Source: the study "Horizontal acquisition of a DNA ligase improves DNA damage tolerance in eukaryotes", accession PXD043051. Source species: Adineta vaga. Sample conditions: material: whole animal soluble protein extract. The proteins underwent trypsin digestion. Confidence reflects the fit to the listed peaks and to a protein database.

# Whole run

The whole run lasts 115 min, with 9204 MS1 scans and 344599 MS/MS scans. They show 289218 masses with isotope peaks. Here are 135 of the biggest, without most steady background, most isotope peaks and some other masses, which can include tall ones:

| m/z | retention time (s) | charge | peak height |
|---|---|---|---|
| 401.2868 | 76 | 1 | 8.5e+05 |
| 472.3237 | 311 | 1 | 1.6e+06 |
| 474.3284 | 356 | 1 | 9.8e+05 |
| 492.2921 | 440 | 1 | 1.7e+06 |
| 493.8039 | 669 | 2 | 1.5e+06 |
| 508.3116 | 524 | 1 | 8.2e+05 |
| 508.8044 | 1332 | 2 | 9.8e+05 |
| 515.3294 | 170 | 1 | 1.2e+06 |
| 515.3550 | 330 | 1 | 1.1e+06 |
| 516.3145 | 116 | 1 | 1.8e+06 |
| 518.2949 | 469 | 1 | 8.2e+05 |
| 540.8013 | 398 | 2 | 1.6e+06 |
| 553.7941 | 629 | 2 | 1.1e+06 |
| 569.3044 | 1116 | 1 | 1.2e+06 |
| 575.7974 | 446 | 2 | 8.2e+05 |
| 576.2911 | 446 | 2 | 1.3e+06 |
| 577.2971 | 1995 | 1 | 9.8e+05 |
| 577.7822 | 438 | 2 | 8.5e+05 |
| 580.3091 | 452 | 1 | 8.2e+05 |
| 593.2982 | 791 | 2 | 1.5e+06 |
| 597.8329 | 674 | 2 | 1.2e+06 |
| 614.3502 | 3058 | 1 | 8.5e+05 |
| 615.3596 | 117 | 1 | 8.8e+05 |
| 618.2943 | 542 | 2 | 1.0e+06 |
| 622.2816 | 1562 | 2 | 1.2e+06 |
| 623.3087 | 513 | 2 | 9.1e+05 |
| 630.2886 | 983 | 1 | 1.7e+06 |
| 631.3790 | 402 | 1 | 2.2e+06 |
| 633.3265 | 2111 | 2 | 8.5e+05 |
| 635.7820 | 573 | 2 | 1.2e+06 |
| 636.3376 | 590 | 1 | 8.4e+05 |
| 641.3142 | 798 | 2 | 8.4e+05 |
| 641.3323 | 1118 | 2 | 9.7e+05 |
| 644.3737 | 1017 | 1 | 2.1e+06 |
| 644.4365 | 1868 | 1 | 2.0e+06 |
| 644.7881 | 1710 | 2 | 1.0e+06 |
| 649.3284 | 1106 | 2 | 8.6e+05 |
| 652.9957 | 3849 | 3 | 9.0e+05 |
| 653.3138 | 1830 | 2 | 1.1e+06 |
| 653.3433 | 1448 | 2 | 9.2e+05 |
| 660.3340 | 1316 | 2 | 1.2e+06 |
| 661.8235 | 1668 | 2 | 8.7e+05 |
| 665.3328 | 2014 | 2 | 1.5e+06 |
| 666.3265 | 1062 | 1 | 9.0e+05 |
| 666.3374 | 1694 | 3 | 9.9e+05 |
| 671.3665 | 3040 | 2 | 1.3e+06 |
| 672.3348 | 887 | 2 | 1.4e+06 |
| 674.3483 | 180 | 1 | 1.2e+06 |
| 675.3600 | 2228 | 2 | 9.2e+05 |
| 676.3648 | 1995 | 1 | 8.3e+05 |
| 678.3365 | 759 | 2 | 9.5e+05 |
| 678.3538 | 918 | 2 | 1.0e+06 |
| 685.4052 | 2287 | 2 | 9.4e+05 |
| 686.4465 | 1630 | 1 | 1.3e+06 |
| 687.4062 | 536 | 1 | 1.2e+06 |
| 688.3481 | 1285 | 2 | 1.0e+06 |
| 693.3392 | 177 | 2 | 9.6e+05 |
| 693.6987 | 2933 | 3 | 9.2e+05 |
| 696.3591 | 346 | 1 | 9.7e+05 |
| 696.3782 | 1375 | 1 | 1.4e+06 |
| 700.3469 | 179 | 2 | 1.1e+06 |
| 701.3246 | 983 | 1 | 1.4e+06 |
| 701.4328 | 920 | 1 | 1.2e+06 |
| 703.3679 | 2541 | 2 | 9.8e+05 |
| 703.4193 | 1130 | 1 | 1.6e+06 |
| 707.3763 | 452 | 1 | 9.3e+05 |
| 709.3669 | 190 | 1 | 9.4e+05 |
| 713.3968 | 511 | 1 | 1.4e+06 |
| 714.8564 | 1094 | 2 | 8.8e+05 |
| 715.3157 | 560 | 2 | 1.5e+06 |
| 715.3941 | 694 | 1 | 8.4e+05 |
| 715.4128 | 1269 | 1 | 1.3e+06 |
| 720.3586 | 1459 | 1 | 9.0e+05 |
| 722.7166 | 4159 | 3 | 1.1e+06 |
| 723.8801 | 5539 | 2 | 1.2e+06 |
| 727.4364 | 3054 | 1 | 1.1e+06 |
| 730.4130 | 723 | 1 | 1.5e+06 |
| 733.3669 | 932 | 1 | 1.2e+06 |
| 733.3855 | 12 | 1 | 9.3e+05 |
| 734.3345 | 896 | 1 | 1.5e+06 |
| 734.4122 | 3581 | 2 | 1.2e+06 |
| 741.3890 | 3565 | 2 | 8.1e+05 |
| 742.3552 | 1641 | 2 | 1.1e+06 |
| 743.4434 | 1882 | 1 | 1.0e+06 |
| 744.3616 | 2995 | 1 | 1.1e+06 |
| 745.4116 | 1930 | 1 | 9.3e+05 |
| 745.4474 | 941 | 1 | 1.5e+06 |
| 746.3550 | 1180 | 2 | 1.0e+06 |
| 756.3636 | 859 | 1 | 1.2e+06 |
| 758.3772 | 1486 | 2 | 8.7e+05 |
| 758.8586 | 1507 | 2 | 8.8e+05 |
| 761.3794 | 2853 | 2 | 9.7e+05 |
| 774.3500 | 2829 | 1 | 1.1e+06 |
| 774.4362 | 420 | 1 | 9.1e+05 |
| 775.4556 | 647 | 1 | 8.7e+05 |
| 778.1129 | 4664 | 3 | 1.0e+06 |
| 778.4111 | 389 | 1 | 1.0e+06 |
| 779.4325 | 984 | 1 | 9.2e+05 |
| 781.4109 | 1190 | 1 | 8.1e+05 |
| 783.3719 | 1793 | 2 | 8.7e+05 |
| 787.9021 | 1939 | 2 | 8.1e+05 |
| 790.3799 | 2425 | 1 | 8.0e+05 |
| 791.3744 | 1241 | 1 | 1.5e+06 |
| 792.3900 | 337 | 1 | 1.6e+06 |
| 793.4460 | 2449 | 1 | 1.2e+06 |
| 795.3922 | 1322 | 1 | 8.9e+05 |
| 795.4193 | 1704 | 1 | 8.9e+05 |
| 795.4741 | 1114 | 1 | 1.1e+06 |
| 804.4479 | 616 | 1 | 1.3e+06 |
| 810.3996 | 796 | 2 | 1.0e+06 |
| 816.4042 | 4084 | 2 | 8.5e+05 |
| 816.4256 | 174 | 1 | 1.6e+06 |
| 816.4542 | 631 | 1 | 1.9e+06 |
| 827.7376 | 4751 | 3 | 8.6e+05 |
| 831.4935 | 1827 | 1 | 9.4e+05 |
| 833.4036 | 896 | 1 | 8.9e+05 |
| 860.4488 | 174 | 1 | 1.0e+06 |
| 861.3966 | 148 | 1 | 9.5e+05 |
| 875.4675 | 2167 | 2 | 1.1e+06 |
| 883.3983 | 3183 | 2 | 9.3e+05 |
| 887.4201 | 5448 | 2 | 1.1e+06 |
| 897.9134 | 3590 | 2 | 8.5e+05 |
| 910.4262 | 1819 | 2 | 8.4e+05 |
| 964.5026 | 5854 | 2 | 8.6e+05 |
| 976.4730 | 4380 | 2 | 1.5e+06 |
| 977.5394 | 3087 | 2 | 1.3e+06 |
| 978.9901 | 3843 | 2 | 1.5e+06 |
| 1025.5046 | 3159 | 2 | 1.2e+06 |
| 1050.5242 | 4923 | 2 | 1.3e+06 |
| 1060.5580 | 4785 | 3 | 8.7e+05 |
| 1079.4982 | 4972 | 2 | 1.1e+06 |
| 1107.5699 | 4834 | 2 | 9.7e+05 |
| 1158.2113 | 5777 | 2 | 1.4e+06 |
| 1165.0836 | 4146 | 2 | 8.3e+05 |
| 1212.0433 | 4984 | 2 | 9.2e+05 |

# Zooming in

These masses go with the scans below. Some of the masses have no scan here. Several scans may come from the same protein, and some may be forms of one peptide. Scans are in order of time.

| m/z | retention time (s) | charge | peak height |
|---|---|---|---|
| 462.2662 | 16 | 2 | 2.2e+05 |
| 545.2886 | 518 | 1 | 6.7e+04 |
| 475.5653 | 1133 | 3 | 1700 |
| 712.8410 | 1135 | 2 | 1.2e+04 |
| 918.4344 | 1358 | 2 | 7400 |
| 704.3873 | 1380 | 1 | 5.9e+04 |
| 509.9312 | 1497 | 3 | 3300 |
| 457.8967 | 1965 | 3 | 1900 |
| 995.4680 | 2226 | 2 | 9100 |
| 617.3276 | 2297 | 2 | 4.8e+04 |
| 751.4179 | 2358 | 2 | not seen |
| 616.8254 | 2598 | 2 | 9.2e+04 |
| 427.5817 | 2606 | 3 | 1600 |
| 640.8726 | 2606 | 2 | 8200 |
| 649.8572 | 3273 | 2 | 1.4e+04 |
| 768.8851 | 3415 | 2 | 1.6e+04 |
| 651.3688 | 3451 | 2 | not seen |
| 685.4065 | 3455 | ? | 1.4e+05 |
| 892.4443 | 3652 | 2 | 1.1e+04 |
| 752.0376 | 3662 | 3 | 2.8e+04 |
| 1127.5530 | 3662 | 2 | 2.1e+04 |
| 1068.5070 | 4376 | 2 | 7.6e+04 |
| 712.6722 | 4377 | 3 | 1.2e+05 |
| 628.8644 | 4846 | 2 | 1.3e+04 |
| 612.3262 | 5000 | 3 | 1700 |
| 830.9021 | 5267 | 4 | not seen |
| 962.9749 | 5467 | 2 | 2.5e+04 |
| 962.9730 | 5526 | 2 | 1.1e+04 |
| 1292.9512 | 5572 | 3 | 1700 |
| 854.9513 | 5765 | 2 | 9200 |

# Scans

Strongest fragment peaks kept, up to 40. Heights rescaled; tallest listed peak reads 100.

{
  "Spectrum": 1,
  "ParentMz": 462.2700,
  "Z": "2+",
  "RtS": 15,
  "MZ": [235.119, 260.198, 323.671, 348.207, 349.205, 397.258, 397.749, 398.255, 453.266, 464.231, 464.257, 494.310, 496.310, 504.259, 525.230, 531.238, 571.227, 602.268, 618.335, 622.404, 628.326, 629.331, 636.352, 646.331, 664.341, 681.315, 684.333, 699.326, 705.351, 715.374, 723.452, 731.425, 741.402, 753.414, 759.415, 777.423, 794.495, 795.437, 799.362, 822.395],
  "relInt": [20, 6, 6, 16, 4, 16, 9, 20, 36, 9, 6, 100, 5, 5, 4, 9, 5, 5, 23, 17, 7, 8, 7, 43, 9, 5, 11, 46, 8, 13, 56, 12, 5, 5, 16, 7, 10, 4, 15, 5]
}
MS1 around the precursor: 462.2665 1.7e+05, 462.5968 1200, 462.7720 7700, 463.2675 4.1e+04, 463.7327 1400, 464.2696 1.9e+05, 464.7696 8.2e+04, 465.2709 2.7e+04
Peaks accounted for: 260.198: y2 +LK | 397.258: y3 +H | 494.310: y4 +P | 622.404: y5 +K | 723.452: y6 +T | 794.495: y7 +A | 397.749: y7++ | 664.341: b6 | 777.423: b7 +L | 646.331: b6-H2O | 323.671: b6-H2O++ | 759.415: b7-H2O | 636.352: a6 | 453.266: p-H2O++ | 235.119: internal PH | 348.207: internal PHL
Putative peptide: EATKPHLK
Match confidence: 0.99

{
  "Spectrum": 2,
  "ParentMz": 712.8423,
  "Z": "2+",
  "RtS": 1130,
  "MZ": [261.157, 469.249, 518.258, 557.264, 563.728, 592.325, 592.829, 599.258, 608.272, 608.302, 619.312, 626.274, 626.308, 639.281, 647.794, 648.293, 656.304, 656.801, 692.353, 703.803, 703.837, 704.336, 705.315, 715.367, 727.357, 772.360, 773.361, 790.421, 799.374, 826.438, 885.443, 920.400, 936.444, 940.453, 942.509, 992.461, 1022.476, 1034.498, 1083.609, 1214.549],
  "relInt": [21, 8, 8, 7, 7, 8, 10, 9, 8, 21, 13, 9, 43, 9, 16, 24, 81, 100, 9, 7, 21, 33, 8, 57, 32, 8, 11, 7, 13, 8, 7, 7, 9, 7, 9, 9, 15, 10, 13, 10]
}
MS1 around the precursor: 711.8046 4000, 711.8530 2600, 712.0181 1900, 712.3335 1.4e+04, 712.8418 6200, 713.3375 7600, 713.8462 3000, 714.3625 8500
Peaks accounted for: 261.157: y2 +NK | 626.308: y5 +PHM | 727.357: y6 +T | 826.438: y7 +V | 940.453: y8 +N | 1214.549: y10 +NC(cam) | 656.304: y11++ +P | 599.258: b5 | 799.374: b7 +VT | 647.794: y11-NH3++ | 703.837: p-H2O++ | 704.336: p-NH3++ | 648.293: y11-NH3++ 13C | 656.801: y11++ 13C
Putative peptide: IPNC(cam)NVTPHMNK
Match confidence: 0.99

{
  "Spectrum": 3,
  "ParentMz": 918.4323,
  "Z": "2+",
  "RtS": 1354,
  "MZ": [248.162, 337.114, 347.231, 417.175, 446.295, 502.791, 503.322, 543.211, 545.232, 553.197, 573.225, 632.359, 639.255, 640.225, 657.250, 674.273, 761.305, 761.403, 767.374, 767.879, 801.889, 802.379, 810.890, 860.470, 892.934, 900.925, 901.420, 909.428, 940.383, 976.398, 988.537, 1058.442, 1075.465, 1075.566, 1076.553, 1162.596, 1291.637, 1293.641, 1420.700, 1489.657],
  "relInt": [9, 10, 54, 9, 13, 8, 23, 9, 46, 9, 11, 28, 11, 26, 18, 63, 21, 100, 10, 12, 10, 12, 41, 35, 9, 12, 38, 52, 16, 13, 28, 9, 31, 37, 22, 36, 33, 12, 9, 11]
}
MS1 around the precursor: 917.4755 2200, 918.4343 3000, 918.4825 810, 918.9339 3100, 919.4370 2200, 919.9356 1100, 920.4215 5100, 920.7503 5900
Peaks accounted for: no ion series assigned
Putative peptide: no peptide assigned

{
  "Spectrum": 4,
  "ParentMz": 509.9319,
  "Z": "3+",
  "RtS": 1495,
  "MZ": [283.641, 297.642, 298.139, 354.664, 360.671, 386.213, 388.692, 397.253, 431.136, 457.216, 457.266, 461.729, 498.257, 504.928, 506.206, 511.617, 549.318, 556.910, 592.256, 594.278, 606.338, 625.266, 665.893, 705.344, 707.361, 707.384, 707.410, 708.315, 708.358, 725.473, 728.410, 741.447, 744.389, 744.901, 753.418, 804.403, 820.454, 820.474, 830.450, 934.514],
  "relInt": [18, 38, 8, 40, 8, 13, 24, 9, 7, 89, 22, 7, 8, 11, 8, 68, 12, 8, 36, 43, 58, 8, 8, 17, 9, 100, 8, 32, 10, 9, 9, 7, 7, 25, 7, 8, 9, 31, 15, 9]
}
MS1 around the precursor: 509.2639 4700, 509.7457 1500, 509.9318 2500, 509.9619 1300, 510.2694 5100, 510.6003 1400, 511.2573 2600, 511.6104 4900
Peaks accounted for: 549.318: y4 | 606.338: y5 +G | 707.384: y6 +T | 820.474: y7 +I | 934.514: y8 +N | 457.216: b4 | 594.278: b5 +H | 297.642: b5++ | 708.315: b6 +N | 354.664: b6++ | 461.729: b8++ +IT
Putative peptide: RANDHNITGINFR
Match confidence: 0.99

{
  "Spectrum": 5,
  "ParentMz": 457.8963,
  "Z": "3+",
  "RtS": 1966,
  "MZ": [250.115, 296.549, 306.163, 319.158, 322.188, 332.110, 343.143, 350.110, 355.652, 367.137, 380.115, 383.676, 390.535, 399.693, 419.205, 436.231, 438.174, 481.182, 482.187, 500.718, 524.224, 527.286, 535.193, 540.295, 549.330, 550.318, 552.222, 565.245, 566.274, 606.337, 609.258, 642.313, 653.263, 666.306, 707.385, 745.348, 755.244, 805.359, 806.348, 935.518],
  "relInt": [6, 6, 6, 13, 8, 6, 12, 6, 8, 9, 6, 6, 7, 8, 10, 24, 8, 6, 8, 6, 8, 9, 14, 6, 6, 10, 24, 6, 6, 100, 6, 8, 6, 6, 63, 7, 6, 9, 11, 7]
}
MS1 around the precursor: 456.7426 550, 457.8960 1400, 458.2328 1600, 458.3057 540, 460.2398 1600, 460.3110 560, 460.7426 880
Relative to scan 4, the neutral mass is about 156.11 Da lighter. Recurring here: that scan's y5 and y6. Moved by the same mass, divided by the ion's charge: that scan's b5 to 438.174 (b4 here), b8++ to 383.676 (b7++ here).
Peaks accounted for: 322.188: y2 +FR | 436.231: y3 +N | 606.337: y5 +GI | 707.385: y6 +T | 438.174: b4 | 552.222: b5 +N | 383.676: b7++ +IT | 419.205: y3-NH3 | 527.286: y9-H2O++ | 642.313: y11-NH3++ | 535.193: b5-NH3 | 805.359: b8-H2O | 806.348: b8-NH3 | 524.224: a5 | 367.137: internal NDH | 481.182: internal NDHN
Putative peptide: ANDHNITGINFR
Match confidence: 0.99

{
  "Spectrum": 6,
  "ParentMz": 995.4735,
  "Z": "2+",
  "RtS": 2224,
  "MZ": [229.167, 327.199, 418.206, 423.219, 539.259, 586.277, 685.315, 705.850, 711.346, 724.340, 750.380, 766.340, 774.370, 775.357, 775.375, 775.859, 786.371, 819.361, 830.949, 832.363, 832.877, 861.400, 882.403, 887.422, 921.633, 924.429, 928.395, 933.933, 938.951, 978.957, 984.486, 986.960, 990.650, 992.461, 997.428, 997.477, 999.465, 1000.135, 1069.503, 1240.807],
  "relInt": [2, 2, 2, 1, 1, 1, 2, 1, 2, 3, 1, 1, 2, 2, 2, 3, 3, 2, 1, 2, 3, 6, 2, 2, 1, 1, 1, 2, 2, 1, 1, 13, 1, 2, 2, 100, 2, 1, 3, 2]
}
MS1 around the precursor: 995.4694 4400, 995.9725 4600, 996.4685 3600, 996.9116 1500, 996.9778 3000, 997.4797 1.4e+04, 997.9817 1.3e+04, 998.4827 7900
Peaks accounted for: 418.206: y3 +QDR | 774.370: y6 +NEI | 861.400: y7 +S | 1069.503: y9 +AH | 832.363: y14++ | 327.199: b3 +NLV | 992.461: b9 | 766.340: y13-NH3++ | 986.960: p-NH3++
Putative peptide: NLVDTSQYAHSNEIQDR
Match confidence: 0.90

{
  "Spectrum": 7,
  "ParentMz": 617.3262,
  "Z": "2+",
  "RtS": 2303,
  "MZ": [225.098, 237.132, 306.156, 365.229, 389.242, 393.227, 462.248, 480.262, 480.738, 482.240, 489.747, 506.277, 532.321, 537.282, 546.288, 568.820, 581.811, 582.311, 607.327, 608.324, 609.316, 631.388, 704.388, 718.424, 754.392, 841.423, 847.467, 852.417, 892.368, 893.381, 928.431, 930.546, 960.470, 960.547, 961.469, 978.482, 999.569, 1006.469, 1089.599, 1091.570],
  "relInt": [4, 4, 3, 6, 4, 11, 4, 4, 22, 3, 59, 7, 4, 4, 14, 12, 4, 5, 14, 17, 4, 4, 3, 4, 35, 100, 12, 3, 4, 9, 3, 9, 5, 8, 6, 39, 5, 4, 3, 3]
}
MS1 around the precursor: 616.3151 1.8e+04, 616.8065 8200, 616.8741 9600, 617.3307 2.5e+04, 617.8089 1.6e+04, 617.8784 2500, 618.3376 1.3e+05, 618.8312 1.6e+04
Peaks accounted for: 506.277: y4 | 607.327: y5 +T | 754.392: y6 +F | 841.423: y7 +S | 978.482: y8 +H | 489.747: y8++ | 1091.570: y9 +I | 546.288: y9++ | 581.811: y10++ +A | 393.227: b4 | 480.262: b5 +S | 960.470: y8-H2O | 961.469: y8-NH3 | 480.738: y8-H2O++ | 537.282: y9-H2O++ | 462.248: b5-H2O | 609.316: b6-H2O | 928.431: b9-H2O | 365.229: a4 | 608.324: p-H2O++ | 225.098: internal HS | 582.311: y10++ 13C
Putative peptide: AAIHSFTMSLR
Match confidence: 0.80
Other candidates: AALHSFTMSLR (confidence 0.10); AAIHSFTMSIR (confidence 0.10)

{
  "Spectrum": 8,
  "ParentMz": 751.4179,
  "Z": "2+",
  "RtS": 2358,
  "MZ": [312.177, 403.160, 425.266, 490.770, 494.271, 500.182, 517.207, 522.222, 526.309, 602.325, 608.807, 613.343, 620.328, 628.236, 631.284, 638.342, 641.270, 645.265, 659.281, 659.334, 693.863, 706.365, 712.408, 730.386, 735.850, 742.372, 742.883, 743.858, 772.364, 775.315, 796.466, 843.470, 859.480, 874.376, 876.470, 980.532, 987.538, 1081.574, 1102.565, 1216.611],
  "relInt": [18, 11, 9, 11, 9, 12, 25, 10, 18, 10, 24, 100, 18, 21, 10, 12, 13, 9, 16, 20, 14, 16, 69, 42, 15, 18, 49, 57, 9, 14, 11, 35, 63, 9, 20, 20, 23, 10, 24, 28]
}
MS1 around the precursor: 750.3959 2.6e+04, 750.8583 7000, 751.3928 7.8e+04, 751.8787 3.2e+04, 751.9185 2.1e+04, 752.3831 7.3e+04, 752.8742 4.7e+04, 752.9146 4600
Peaks accounted for: 706.365: y6 | 876.470: y8 +GL | 796.466: b7 | 620.328: b11-NH3++
Putative peptide: LRENIGLFQNAAR
Match confidence: 0.60
Other candidates: another sequence or form (confidence 0.40)

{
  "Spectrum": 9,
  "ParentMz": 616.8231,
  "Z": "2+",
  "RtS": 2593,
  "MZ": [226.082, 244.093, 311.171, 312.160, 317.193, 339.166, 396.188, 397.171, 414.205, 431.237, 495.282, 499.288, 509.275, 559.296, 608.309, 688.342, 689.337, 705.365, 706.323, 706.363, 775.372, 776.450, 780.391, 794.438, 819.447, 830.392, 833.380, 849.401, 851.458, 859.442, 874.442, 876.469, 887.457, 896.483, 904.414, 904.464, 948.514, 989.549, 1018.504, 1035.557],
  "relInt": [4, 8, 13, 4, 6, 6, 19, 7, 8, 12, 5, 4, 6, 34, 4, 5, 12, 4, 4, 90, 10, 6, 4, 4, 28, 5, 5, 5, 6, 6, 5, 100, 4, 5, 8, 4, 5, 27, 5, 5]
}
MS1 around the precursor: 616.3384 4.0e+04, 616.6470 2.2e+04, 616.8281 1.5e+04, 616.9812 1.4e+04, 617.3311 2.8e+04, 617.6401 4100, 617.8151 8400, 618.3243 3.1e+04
Peaks accounted for: 317.193: y3 +AAR | 431.237: y4 +N | 559.296: y5 +Q | 706.363: y6 +F | 819.447: y7 +L | 876.469: y8 +G | 989.549: y9 +I | 495.282: y9++ | 244.093: b2 +EN | 689.337: y6-NH3 | 859.442: y8-NH3 | 226.082: b2-H2O | 339.166: b3-H2O | 396.188: b4-H2O | 397.171: b4-NH3 | 509.275: b5-H2O | 608.309: p-NH3++
Putative peptide: ENIGLFQNAAR
Match confidence: 0.99

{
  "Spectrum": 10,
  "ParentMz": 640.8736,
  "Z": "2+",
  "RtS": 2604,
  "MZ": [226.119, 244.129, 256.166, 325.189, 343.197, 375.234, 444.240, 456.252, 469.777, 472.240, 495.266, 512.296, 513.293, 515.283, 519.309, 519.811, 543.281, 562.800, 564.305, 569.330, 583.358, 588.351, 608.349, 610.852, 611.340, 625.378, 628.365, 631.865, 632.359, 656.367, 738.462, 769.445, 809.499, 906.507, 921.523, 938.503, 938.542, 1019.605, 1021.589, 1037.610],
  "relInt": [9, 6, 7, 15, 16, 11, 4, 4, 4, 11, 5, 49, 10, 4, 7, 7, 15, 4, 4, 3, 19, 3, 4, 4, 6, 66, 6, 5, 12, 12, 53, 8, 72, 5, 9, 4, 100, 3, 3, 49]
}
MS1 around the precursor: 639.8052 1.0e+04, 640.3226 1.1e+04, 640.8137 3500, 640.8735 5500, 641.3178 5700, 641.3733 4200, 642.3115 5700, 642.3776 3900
Peaks accounted for: 375.234: y3 +SLR | 512.296: y4 +H | 625.378: y5 +I | 738.462: y6 +I | 809.499: y7 +A | 938.542: y8 +E | 469.777: y8++ | 1037.610: y9 +V | 519.309: y9++ | 583.358: y10++ +K | 244.129: b2 +DK | 343.197: b3 +V | 472.240: b4 +E | 543.281: b5 +A | 656.367: b6 +I | 769.445: b7 +I | 906.507: b8 +H | 495.266: y4-NH3 | 608.349: y5-NH3 | 921.523: y8-NH3 | 1019.605: y9-H2O | 226.119: b2-H2O | 325.189: b3-H2O | 515.283: a5 | 628.365: a6 | 631.865: p-H2O++ | 632.359: p-NH3++ | 519.811: y9++ 13C
Putative peptide: DKVEAIIHSLR
Match confidence: 0.99

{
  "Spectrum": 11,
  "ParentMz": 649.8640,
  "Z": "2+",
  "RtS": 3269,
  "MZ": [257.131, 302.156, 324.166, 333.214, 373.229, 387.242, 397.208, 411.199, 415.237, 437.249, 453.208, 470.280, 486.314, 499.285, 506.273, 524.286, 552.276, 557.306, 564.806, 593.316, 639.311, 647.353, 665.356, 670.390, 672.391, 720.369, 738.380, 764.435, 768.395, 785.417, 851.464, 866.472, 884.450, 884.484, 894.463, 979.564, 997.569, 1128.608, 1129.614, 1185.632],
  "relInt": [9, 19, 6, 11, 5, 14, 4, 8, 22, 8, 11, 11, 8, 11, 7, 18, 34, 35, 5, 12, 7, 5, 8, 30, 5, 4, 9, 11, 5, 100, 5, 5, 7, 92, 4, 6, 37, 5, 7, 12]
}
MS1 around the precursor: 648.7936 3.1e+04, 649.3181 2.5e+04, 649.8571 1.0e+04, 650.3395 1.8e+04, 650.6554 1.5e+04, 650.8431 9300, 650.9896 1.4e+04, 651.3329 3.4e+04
Peaks accounted for: 333.214: y3 +VSK | 557.306: y5 +SH | 670.390: y6 +L | 785.417: y7 +D | 884.484: y8 +V | 997.569: y9 +L | 499.285: y9++ | 1128.608: y10 +M | 564.806: y10++ | 1185.632: y11 +G | 593.316: y11++ | 302.156: b3 +LGM | 415.237: b4 +L | 768.395: y7-NH3 | 866.472: y8-H2O | 979.564: y9-H2O | 524.286: b10-H2O++ | 387.242: a4 | 324.166: internal SHV | 411.199: internal SHVS | 437.249: internal LSHV | 453.208: internal DLSH
Putative peptide: LGMLVDLSHVSK
Match confidence: 0.99

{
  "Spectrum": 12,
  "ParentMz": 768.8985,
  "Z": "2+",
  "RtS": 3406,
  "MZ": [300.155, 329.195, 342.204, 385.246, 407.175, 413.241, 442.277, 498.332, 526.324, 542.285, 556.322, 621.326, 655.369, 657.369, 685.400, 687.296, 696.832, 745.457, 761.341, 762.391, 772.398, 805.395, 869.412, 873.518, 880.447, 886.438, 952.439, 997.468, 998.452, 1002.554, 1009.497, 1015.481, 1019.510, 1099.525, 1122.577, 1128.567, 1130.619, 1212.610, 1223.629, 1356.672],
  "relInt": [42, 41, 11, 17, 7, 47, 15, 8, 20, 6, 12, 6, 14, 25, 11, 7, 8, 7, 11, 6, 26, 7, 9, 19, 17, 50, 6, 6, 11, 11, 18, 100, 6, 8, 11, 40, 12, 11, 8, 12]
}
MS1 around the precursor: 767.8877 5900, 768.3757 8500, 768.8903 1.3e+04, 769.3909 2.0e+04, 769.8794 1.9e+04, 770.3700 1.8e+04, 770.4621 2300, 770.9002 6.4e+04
Peaks accounted for: 745.457: y7 | 1002.554: y10 +ADA | 1130.619: y11 +Q | 407.175: b3 +C(cam)FV
Putative peptide: C(cam)FVQADASVIITGR
Match confidence: 0.60
Other candidates: another sequence or form (confidence 0.40)
Probable co-eluting peptide: SNITLESEINVYR/2 at m/z 769.40, with 880.447: y7 | 1009.497: y8 | 1122.577: y9 | 1223.629: y10

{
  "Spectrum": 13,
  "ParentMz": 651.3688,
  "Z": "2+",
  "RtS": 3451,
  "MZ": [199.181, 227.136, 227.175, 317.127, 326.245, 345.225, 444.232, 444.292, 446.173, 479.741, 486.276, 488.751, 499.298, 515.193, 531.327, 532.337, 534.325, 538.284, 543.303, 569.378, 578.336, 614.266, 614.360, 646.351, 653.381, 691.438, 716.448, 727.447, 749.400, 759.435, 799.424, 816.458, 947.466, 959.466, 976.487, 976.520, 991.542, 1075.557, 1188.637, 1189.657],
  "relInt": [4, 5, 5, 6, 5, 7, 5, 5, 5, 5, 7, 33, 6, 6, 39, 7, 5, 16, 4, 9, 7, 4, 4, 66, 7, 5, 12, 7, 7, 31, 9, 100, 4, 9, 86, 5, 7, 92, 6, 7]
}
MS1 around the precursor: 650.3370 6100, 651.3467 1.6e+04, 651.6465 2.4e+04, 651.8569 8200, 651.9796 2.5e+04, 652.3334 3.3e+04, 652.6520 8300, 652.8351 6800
Peaks accounted for: 345.225: y3 +VAR | 444.292: y4 +V | 531.327: y5 +S | 646.351: y6 +D | 759.435: y7 +L | 816.458: y8 +G | 976.487: y9 +C(cam) | 488.751: y9++ | 1075.557: y10 +V | 538.284: y10++ | 1188.637: y11 +I | 227.175: b2 +II | 326.245: b3 +V | 486.276: b4 +C(cam) | 543.303: b5 +G | 799.424: y8-NH3 | 959.466: y9-NH3 | 479.741: y9-H2O++ | 199.181: a2 | 317.127: internal VC(cam)G | 446.173: internal C(cam)GLD
Putative peptide: IIVC(cam)GLDSVVAR
Match confidence: 0.99

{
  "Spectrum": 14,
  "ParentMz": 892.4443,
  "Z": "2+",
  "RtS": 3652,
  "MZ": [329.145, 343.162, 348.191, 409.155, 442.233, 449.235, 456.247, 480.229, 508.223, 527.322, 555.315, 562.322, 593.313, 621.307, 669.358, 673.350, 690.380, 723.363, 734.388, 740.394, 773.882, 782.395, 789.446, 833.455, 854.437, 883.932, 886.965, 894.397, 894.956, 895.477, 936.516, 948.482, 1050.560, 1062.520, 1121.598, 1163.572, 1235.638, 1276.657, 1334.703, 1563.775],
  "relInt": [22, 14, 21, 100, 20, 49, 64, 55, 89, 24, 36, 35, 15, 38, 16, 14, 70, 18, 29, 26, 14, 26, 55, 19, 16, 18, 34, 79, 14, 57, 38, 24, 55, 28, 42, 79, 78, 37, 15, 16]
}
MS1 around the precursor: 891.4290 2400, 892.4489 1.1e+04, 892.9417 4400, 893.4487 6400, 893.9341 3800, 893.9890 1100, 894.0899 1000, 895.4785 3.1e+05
Peaks accounted for: 1062.520: y9 | 1163.572: y10 +T | 1276.657: y11 +I | 409.155: b3 +YMN | 508.223: b4 +V | 621.307: b5 +I | 480.229: a4 | 593.313: a5 | 883.932: p-NH3++ | 329.145: internal DVN
Putative peptide: YMNVITSDVNNC(cam)IIK
Match confidence: 0.90

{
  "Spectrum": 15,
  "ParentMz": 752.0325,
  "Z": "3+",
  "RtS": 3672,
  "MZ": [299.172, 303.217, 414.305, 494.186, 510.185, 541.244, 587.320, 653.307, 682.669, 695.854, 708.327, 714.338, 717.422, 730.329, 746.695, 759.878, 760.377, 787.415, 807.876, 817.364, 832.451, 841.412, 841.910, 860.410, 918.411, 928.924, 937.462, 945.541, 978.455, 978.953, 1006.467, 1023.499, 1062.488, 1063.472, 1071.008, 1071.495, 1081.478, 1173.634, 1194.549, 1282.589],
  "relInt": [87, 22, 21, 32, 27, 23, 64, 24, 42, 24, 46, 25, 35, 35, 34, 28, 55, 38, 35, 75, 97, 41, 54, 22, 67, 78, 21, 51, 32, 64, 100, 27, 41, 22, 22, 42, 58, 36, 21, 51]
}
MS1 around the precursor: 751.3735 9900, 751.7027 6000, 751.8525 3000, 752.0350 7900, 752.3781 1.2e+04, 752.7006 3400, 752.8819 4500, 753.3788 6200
Peaks accounted for: 730.329: y6 | 817.364: y7 +S | 918.411: y8 +T | 1081.478: y9 +Y | 541.244: y9++ | 1194.549: y10 +I | 807.876: y13++ +FWS | 928.924: y16++ +GGQ | 978.455: y17++ +V | 1071.008: y19++ +GQ | 714.338: y19+++ | 299.172: b3 +LGQ | 787.415: b8 | 1063.472: y9-H2O | 1062.488: y19-NH3++ | 978.953: y17++ 13C
Putative peptide: LGQVGGQFWSIYTSC(pam)SHQGK
Match confidence: 0.70
Other candidates: another sequence or form (confidence 0.30)

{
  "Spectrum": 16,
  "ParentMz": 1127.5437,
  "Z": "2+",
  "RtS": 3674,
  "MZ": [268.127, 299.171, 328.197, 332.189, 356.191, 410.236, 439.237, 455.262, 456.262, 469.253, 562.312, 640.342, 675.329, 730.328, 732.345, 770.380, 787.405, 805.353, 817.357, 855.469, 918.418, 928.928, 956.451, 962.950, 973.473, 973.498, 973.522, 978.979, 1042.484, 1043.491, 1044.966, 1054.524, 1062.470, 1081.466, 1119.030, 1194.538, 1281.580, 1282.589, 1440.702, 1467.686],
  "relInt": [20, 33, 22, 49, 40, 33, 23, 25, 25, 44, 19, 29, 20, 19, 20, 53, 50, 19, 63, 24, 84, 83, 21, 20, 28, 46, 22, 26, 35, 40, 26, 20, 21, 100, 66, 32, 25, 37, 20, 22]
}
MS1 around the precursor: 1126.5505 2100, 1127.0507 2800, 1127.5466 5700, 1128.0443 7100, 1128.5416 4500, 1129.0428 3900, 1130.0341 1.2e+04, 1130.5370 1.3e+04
Peaks accounted for: 332.189: y3 +QGK | 469.253: y4 +H | 730.328: y6 +C(pam)S | 817.357: y7 +S | 918.418: y8 +T | 1081.466: y9 +Y | 1194.538: y10 +I | 1281.580: y11 +S | 1467.686: y12 +W | 928.928: y16++ | 1042.484: y18++ +QV | 299.171: b3 +LGQ | 455.262: b5 +VG | 640.342: b7 +GQ | 787.405: b8 +F | 973.498: b9 +W | 1062.470: y19-NH3++ | 770.380: b8-NH3 | 956.451: b9-NH3 | 1043.491: b10-NH3 | 1119.030: p-NH3++ | 1282.589: y11 13C
Putative peptide: LGQVGGQFWSIYTSC(pam)SHQGK
Match confidence: 0.70
Other candidates: another sequence or form (confidence 0.30)

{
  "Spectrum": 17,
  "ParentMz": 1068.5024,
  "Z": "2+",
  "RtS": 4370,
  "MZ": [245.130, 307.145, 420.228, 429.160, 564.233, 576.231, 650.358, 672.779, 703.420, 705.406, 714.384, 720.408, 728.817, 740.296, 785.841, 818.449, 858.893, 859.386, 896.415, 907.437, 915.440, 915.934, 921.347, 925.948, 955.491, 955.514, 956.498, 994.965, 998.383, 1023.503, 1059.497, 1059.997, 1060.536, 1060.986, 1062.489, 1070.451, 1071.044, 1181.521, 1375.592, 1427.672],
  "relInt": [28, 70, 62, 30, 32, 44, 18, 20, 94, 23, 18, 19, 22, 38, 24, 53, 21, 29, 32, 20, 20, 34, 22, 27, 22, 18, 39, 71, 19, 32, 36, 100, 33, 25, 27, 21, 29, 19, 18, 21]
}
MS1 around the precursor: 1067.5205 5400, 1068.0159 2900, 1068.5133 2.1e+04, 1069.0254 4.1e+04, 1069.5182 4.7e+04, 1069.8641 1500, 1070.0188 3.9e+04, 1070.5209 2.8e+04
Peaks accounted for: 307.145: y2 +C(cam)K | 420.228: y3 +L | 703.420: y6 +GII | 818.449: y7 +D | 955.514: y8 +H | 994.965: y17++ | 245.130: b2 +FP | 576.231: b5 +TDD | 1181.521: b10 | 858.893: b15++ | 915.440: b16++ +L | 1059.497: p-H2O++ | 1059.997: p-NH3++ | 915.934: b16++ 13C
Putative peptide: FPTDDYEEALHDGIILC(cam)K
Match confidence: 0.90

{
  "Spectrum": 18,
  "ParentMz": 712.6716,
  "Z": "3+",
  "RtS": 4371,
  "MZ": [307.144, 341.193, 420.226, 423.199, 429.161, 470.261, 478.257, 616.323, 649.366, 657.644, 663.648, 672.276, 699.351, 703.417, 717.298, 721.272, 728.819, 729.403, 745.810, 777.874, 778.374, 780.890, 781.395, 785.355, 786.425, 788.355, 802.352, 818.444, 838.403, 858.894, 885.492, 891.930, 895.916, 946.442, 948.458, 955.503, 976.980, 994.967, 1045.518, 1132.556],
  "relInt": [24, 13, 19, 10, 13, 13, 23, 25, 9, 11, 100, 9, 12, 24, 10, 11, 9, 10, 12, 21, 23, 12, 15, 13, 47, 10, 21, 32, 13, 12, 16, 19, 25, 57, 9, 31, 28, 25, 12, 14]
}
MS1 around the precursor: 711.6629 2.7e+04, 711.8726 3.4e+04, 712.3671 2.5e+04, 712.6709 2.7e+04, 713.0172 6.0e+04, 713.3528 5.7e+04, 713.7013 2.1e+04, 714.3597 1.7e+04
Same neutral mass as scan 17, at another charge and at about the same time. Recurring here: that scan's b15++, y2, y3, y6, y7, y8 and y17++.
Peaks accounted for: 307.144: y2 +C(cam)K | 420.226: y3 +L | 703.417: y6 +GII | 818.444: y7 +D | 955.503: y8 +H | 478.257: y8++ | 780.890: y13++ | 838.403: y14++ +D | 895.916: y15++ +D | 946.442: y16++ +T | 994.967: y17++ +P | 663.648: y17+++ | 717.298: b12++ | 745.810: b13++ +G | 802.352: b14++ +I | 858.894: b15++ +I | 423.199: internal LHDG | 429.161: internal PTDD | 721.272: internal PTDDYE | 781.395: y13++ 13C
Putative peptide: FPTDDYEEALHDGIILC(cam)K
Match confidence: 0.99
Probable co-eluting peptide: AIGIDLGTTYSC(cam)VGIFQHGK/3 at m/z 713.03, with 341.193: y3 | 470.261: b5 | 616.323: y5 | 729.403: y6 | 786.425: y7 | 885.492: y8 | 1045.518: y9 | 1132.556: y10

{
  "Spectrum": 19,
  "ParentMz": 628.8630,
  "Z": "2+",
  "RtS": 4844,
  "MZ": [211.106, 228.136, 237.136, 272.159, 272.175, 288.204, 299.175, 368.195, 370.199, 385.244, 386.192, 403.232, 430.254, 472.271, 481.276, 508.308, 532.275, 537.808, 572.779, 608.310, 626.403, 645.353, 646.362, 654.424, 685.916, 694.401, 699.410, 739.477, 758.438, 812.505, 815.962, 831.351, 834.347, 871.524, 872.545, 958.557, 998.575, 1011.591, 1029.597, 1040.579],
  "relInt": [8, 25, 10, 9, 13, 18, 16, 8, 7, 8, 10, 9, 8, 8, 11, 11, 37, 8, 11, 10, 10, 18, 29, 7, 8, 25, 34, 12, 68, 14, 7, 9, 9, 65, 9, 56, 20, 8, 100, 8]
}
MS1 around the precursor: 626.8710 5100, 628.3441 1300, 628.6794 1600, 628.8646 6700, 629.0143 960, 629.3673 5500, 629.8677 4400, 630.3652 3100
Peaks accounted for: 288.204: y2 +IR | 403.232: y3 +D | 532.275: y4 +E | 645.353: y5 +L | 758.438: y6 +L | 871.524: y7 +I | 958.557: y8 +S | 1029.597: y9 +A | 228.136: b2 +NI | 299.175: b3 +A | 1011.591: y9-H2O | 211.106: b2-NH3 | 368.195: b4-H2O | 481.276: b5-H2O | 272.159: internal IAS | 385.244: internal IASI
Putative peptide: NIASILLEDIR
Match confidence: 0.90
Other candidates: NIASILIEDIR (confidence 0.10)

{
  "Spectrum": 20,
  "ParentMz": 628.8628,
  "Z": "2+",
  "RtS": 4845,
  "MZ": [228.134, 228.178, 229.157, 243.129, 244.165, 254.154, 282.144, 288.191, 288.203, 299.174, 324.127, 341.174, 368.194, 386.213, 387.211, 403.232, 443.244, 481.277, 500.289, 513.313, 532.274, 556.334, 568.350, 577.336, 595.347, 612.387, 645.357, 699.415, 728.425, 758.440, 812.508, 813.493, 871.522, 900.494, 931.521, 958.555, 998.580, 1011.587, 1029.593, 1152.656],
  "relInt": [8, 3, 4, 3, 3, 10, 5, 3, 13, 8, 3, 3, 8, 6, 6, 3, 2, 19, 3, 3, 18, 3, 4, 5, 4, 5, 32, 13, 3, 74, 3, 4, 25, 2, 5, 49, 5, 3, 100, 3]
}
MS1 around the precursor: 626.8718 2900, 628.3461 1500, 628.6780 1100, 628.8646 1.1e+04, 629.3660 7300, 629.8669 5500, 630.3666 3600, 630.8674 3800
Same precursor as scan 19 and at about the same time. The peaks in common include scan 19's y2, y3, y4, y5, y6, y7, y8 and y9.
Peaks accounted for: 288.203: y2 +IR | 403.232: y3 +D | 532.274: y4 +E | 645.357: y5 +L | 758.440: y6 +L | 871.522: y7 +I | 958.555: y8 +S | 1029.593: y9 +A | 228.134: b2 +NI | 299.174: b3 +A | 1011.587: y9-H2O | 282.144: b3-NH3 | 368.194: b4-H2O | 481.277: b5-H2O | 595.347: b6-NH3
Putative peptide: NIASILLEDIR
Match confidence: 0.90
Other candidates: NIASILIEDIR (confidence 0.10)

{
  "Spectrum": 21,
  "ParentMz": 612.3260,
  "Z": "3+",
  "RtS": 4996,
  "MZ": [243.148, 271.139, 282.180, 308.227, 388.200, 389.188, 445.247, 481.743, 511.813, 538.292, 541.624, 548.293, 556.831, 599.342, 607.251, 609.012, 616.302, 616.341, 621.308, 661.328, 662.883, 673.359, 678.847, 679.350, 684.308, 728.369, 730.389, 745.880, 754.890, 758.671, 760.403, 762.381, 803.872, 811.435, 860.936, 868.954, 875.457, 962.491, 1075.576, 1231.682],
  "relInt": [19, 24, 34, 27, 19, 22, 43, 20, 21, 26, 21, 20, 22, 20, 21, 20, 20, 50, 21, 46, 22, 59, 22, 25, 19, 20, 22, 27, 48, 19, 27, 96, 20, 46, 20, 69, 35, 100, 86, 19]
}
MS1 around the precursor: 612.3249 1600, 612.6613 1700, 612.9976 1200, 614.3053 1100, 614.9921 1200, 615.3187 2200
Peaks accounted for: 762.381: y6 | 875.457: y7 +L | 962.491: y8 +S | 481.743: y8++ | 1075.576: y9 +L | 538.292: y9++ | 1231.682: y11 +GV | 616.341: y11++ | 673.359: y12++ +N | 754.890: y13++ +Y | 811.435: y14++ +L | 661.328: b6 | 760.403: b7 +V | 745.880: y13-H2O++ | 271.139: internal NGV
Putative peptide: VNLYNGVLSLLDHSYK
Match confidence: 0.99

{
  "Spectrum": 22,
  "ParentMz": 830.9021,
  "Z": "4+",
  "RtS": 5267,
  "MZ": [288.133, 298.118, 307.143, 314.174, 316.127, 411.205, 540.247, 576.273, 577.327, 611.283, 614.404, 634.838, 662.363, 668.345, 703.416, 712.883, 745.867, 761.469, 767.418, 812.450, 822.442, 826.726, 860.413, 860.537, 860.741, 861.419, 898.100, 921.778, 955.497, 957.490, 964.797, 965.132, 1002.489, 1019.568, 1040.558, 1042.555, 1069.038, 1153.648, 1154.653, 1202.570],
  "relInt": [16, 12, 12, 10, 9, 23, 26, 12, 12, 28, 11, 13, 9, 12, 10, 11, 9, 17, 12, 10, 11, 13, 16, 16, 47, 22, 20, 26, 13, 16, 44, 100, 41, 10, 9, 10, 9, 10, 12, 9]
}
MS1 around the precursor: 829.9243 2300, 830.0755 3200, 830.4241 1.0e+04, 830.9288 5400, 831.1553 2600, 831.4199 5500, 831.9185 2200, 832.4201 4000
Peaks accounted for: no ion series assigned
Putative peptide: unidentified

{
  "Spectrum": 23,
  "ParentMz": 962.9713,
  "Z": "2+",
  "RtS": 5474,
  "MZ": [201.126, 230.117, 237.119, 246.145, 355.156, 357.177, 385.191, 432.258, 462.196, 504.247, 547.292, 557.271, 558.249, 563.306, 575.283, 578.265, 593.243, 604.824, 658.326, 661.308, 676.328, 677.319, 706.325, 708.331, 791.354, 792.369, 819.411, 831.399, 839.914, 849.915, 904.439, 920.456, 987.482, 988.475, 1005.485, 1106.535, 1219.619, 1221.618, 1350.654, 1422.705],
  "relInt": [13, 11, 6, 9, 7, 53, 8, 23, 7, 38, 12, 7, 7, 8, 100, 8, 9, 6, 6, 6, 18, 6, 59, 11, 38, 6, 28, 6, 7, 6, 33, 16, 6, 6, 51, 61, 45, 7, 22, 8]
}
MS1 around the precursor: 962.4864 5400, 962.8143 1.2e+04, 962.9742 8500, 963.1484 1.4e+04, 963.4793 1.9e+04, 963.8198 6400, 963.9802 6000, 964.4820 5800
Peaks accounted for: 432.258: y4 | 676.328: y6 +ED | 791.354: y7 +D | 904.439: y8 +L | 1005.485: y9 +T | 1106.535: y10 +T | 1219.619: y11 +L | 1350.654: y12 +M | 357.177: b3 +DIQ | 504.247: b4 +F | 575.283: b5 +A | 706.325: b6 +M | 819.411: b7 +L | 920.456: b8 +T | 987.482: y9-H2O | 839.914: y15-H2O++ | 557.271: b5-H2O | 201.126: a2 | 547.292: a5
Putative peptide: DIQFAMLTTLDEDGSLR
Match confidence: 0.75
Other candidates: another sequence or form (confidence 0.25)

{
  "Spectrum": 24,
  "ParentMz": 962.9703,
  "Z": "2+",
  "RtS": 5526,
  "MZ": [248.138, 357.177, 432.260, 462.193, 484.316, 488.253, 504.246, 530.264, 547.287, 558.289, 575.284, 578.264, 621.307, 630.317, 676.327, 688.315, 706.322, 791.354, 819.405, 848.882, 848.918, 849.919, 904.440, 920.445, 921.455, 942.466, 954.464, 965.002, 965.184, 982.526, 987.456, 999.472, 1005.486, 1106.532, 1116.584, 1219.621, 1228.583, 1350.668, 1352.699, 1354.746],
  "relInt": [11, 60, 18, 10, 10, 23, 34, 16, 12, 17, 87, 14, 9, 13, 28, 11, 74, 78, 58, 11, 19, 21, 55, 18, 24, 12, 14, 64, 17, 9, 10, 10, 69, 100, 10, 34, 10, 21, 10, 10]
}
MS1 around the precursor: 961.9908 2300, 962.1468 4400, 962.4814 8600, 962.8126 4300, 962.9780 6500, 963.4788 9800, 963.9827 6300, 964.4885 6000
Peaks accounted for: 432.260: y4 | 547.287: y5 +D | 676.327: y6 +E | 791.354: y7 +D | 904.440: y8 +L | 1005.486: y9 +T | 1106.532: y10 +T | 1219.621: y11 +L | 1350.668: y12 +M | 848.918: y15++ +QFA | 357.177: b3 +DIQ | 504.246: b4 +F | 575.284: b5 +A | 706.322: b6 +M | 819.405: b7 +L | 920.445: b8 +T | 530.264: y5-NH3 | 688.315: b6-H2O | 1116.584: b10-H2O | 954.464: p-NH3++
Putative peptide: DIQFAMLTTLDEDGSLR
Match confidence: 0.75
Other candidates: another sequence or form (confidence 0.25)

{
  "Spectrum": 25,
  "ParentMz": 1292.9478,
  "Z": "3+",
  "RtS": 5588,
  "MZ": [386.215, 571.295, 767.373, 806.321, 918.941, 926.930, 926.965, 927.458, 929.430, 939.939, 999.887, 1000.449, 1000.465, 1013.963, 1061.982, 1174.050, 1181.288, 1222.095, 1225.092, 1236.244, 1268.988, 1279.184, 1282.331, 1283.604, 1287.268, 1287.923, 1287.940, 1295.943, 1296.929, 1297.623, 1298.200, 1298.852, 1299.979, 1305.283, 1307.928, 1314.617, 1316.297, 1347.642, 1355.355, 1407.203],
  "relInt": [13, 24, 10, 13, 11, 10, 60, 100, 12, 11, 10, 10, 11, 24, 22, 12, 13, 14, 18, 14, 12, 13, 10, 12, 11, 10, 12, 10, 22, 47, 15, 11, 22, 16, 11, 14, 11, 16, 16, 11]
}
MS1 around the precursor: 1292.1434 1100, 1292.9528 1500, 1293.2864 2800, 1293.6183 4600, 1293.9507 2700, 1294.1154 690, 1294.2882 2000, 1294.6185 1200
Peaks accounted for: 386.215: y3 +NPR | 571.295: y5 +AN | 926.965: y16++ | 1174.050: b20++ | 927.458: y8-H2O | 1287.268: p-NH3+++
Putative peptide: VIMHGFTSC(cam)IEC(cam)TLDLFPPQVNFPQC(cam)TIANNPR
Match confidence: 0.60
Other candidates: another sequence or form (confidence 0.40)

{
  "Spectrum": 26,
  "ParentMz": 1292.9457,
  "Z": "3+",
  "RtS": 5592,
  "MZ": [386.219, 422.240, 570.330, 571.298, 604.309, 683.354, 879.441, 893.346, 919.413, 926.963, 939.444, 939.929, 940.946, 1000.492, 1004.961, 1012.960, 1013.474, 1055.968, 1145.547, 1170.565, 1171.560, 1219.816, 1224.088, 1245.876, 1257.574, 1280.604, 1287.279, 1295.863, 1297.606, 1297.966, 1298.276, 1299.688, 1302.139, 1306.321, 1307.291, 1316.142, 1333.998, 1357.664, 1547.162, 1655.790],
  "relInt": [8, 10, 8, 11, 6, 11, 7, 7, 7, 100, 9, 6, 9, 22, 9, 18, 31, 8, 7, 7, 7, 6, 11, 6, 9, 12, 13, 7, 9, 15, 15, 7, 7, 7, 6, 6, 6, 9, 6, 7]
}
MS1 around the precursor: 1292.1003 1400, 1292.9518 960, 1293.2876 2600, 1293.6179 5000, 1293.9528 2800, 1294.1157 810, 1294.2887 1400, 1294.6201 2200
Peaks accounted for: 386.219: y3 +NPR | 571.298: y5 +AN | 1170.565: y10 | 926.963: y16++ | 1000.492: y17++ +F | 939.444: b16++ | 1012.960: b17++ +F | 1280.604: b22++ | 1357.664: y23-NH3++ | 1257.574: b11-H2O | 1287.279: p-NH3+++ | 422.240: internal PPQV | 683.354: internal PPQVNF | 1171.560: y10 13C
Putative peptide: VIMHGFTSC(cam)IEC(cam)TLDLFPPQVNFPQC(cam)TIANNPR
Match confidence: 0.60
Other candidates: another sequence or form (confidence 0.40)

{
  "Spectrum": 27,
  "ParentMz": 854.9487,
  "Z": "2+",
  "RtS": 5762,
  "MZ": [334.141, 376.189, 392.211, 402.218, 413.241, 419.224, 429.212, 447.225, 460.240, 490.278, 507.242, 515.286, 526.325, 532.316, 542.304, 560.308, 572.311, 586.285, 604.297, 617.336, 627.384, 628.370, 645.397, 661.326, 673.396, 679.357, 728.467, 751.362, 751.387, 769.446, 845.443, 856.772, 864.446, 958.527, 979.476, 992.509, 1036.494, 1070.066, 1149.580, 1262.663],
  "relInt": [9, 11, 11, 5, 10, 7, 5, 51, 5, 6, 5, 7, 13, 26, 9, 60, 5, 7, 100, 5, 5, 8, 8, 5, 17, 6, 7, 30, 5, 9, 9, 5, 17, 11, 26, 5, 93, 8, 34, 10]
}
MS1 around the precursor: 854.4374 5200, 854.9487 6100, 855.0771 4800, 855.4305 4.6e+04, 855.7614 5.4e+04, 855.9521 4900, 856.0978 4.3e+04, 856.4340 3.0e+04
Peaks accounted for: 392.211: y4 | 507.242: y5 +D | 604.297: y6 +P | 751.362: y7 +F | 864.446: y8 +L | 979.476: y9 +D | 1036.494: y10 +G | 1149.580: y11 +I | 1262.663: y12 +L | 447.225: b4 | 560.308: b5 +L | 673.396: b6 +I | 845.443: b8 +GD | 958.527: b9 +L | 586.285: y6-H2O | 429.212: b4-H2O | 542.304: b5-H2O | 532.316: a5 | 645.397: a6 | 334.141: internal AFD | 376.189: internal FDL
Putative peptide: LAFDLIGDLFPDGTSK
Match confidence: 0.99

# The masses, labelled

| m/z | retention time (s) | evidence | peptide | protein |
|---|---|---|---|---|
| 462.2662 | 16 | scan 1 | EATKPHLK | NEDD8-activating enzyme E1 catalytic subunit (A0A813ZUH3) |
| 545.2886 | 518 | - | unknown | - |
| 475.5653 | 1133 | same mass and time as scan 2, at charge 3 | IPNC(cam)NVTPHMNK | NEDD8-activating enzyme E1 catalytic subunit (A0A813ZUH3) |
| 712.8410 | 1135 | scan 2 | IPNC(cam)NVTPHMNK | NEDD8-activating enzyme E1 catalytic subunit (A0A813ZUH3) |
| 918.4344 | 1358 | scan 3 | unknown | - |
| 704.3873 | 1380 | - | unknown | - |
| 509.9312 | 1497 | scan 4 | RANDHNITGINFR | NEDD8-activating enzyme E1 catalytic subunit (A0A813ZUH3) |
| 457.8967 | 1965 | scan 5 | ANDHNITGINFR | NEDD8-activating enzyme E1 catalytic subunit (A0A813ZUH3) |
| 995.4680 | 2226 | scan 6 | NLVDTSQYAHSNEIQDR | Glutamate decarboxylase (A0A814TSJ3) |
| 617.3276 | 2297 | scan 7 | AAIHSFTMSLR (I or L uncertain) | Uncharacterized protein (A0A814BHJ6) |
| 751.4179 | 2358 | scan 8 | LRENIGLFQNAAR (uncertain) | Calponin-homology (CH) domain-containing protein (A0A815EXA6), if the peptide is right |
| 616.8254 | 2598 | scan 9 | ENIGLFQNAAR | Calponin-homology (CH) domain-containing protein (A0A815EXA6) |
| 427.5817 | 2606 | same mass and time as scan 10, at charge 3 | DKVEAIIHSLR | DNA-directed RNA polymerase III subunit RPC3 (A0A815DMP4) |
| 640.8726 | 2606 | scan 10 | DKVEAIIHSLR | DNA-directed RNA polymerase III subunit RPC3 (A0A815DMP4) |
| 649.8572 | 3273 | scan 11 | LGMLVDLSHVSK | Dipeptidase (A0A813ZKH3) |
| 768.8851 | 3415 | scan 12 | C(cam)FVQADASVIITGR (uncertain) | Uncharacterized protein (A0A814BHJ6), if the peptide is right |
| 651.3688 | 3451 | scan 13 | IIVC(cam)GLDSVVAR | NEDD8-activating enzyme E1 catalytic subunit (A0A813ZUH3) |
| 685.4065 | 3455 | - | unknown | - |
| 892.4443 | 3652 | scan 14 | YMNVITSDVNNC(cam)IIK | DNA-directed RNA polymerase III subunit RPC3 (A0A815DMP4) |
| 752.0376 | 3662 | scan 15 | LGQVGGQFWSIYTSC(pam)SHQGK (uncertain) | Dipeptidase (A0A813ZKH3), if the peptide is right |
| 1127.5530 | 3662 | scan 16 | LGQVGGQFWSIYTSC(pam)SHQGK (uncertain) | Dipeptidase (A0A813ZKH3), if the peptide is right |
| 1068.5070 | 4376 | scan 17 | FPTDDYEEALHDGIILC(cam)K | Calponin-homology (CH) domain-containing protein (A0A815EXA6) |
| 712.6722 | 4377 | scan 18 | FPTDDYEEALHDGIILC(cam)K | Calponin-homology (CH) domain-containing protein (A0A815EXA6) |
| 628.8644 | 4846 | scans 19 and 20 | NIASILLEDIR | Glutamate decarboxylase (A0A814TSJ3) |
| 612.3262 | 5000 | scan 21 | VNLYNGVLSLLDHSYK | DNA-directed RNA polymerase III subunit RPC3 (A0A815DMP4) |
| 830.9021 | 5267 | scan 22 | unknown | - |
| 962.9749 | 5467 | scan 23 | DIQFAMLTTLDEDGSLR (uncertain) | - |
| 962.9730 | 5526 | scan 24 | DIQFAMLTTLDEDGSLR (uncertain) | - |
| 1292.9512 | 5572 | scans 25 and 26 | VIMHGFTSC(cam)IEC(cam)TLDLFPPQVNFPQC(cam)TIANNPR (uncertain) | NEDD8-activating enzyme E1 catalytic subunit (A0A813ZUH3), if the peptide is right |
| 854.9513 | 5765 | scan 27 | LAFDLIGDLFPDGTSK | DNA-directed RNA polymerase III subunit RPC3 (A0A815DMP4) |

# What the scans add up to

- Scans 1, 2, 4, 5 and 13: 5 peptides of NEDD8-activating enzyme E1 catalytic subunit (BJG266_LOCUS10665, A0A813ZUH3, Adineta steineri). These scans cover residues 111-122, 136-147, 264-276 and 397-404 of its 445 residues. Scans 25 and 26 may belong here too.
- Scans 6, 19 and 20: 2 peptides of Glutamate decarboxylase (EDS130_LOCUS23377, A0A814TSJ3, Adineta ricciae). These scans cover residues 85-101 and 441-451 of its 508 residues.
- Scans 9, 17 and 18: 2 peptides of Calponin-homology (CH) domain-containing protein (EDS130_LOCUS39891, A0A815EXA6, Adineta ricciae). These scans cover residues 35-52 and 76-86 of its 141 residues. Scan 8 may belong here too.
- Scans 10, 14, 21 and 27: 4 peptides of DNA-directed RNA polymerase III subunit RPC3 (IZO911_LOCUS33772, A0A815DMP4, Adineta steineri). These scans cover residues 8-23, 331-345, 446-461 and 485-495 of its 574 residues.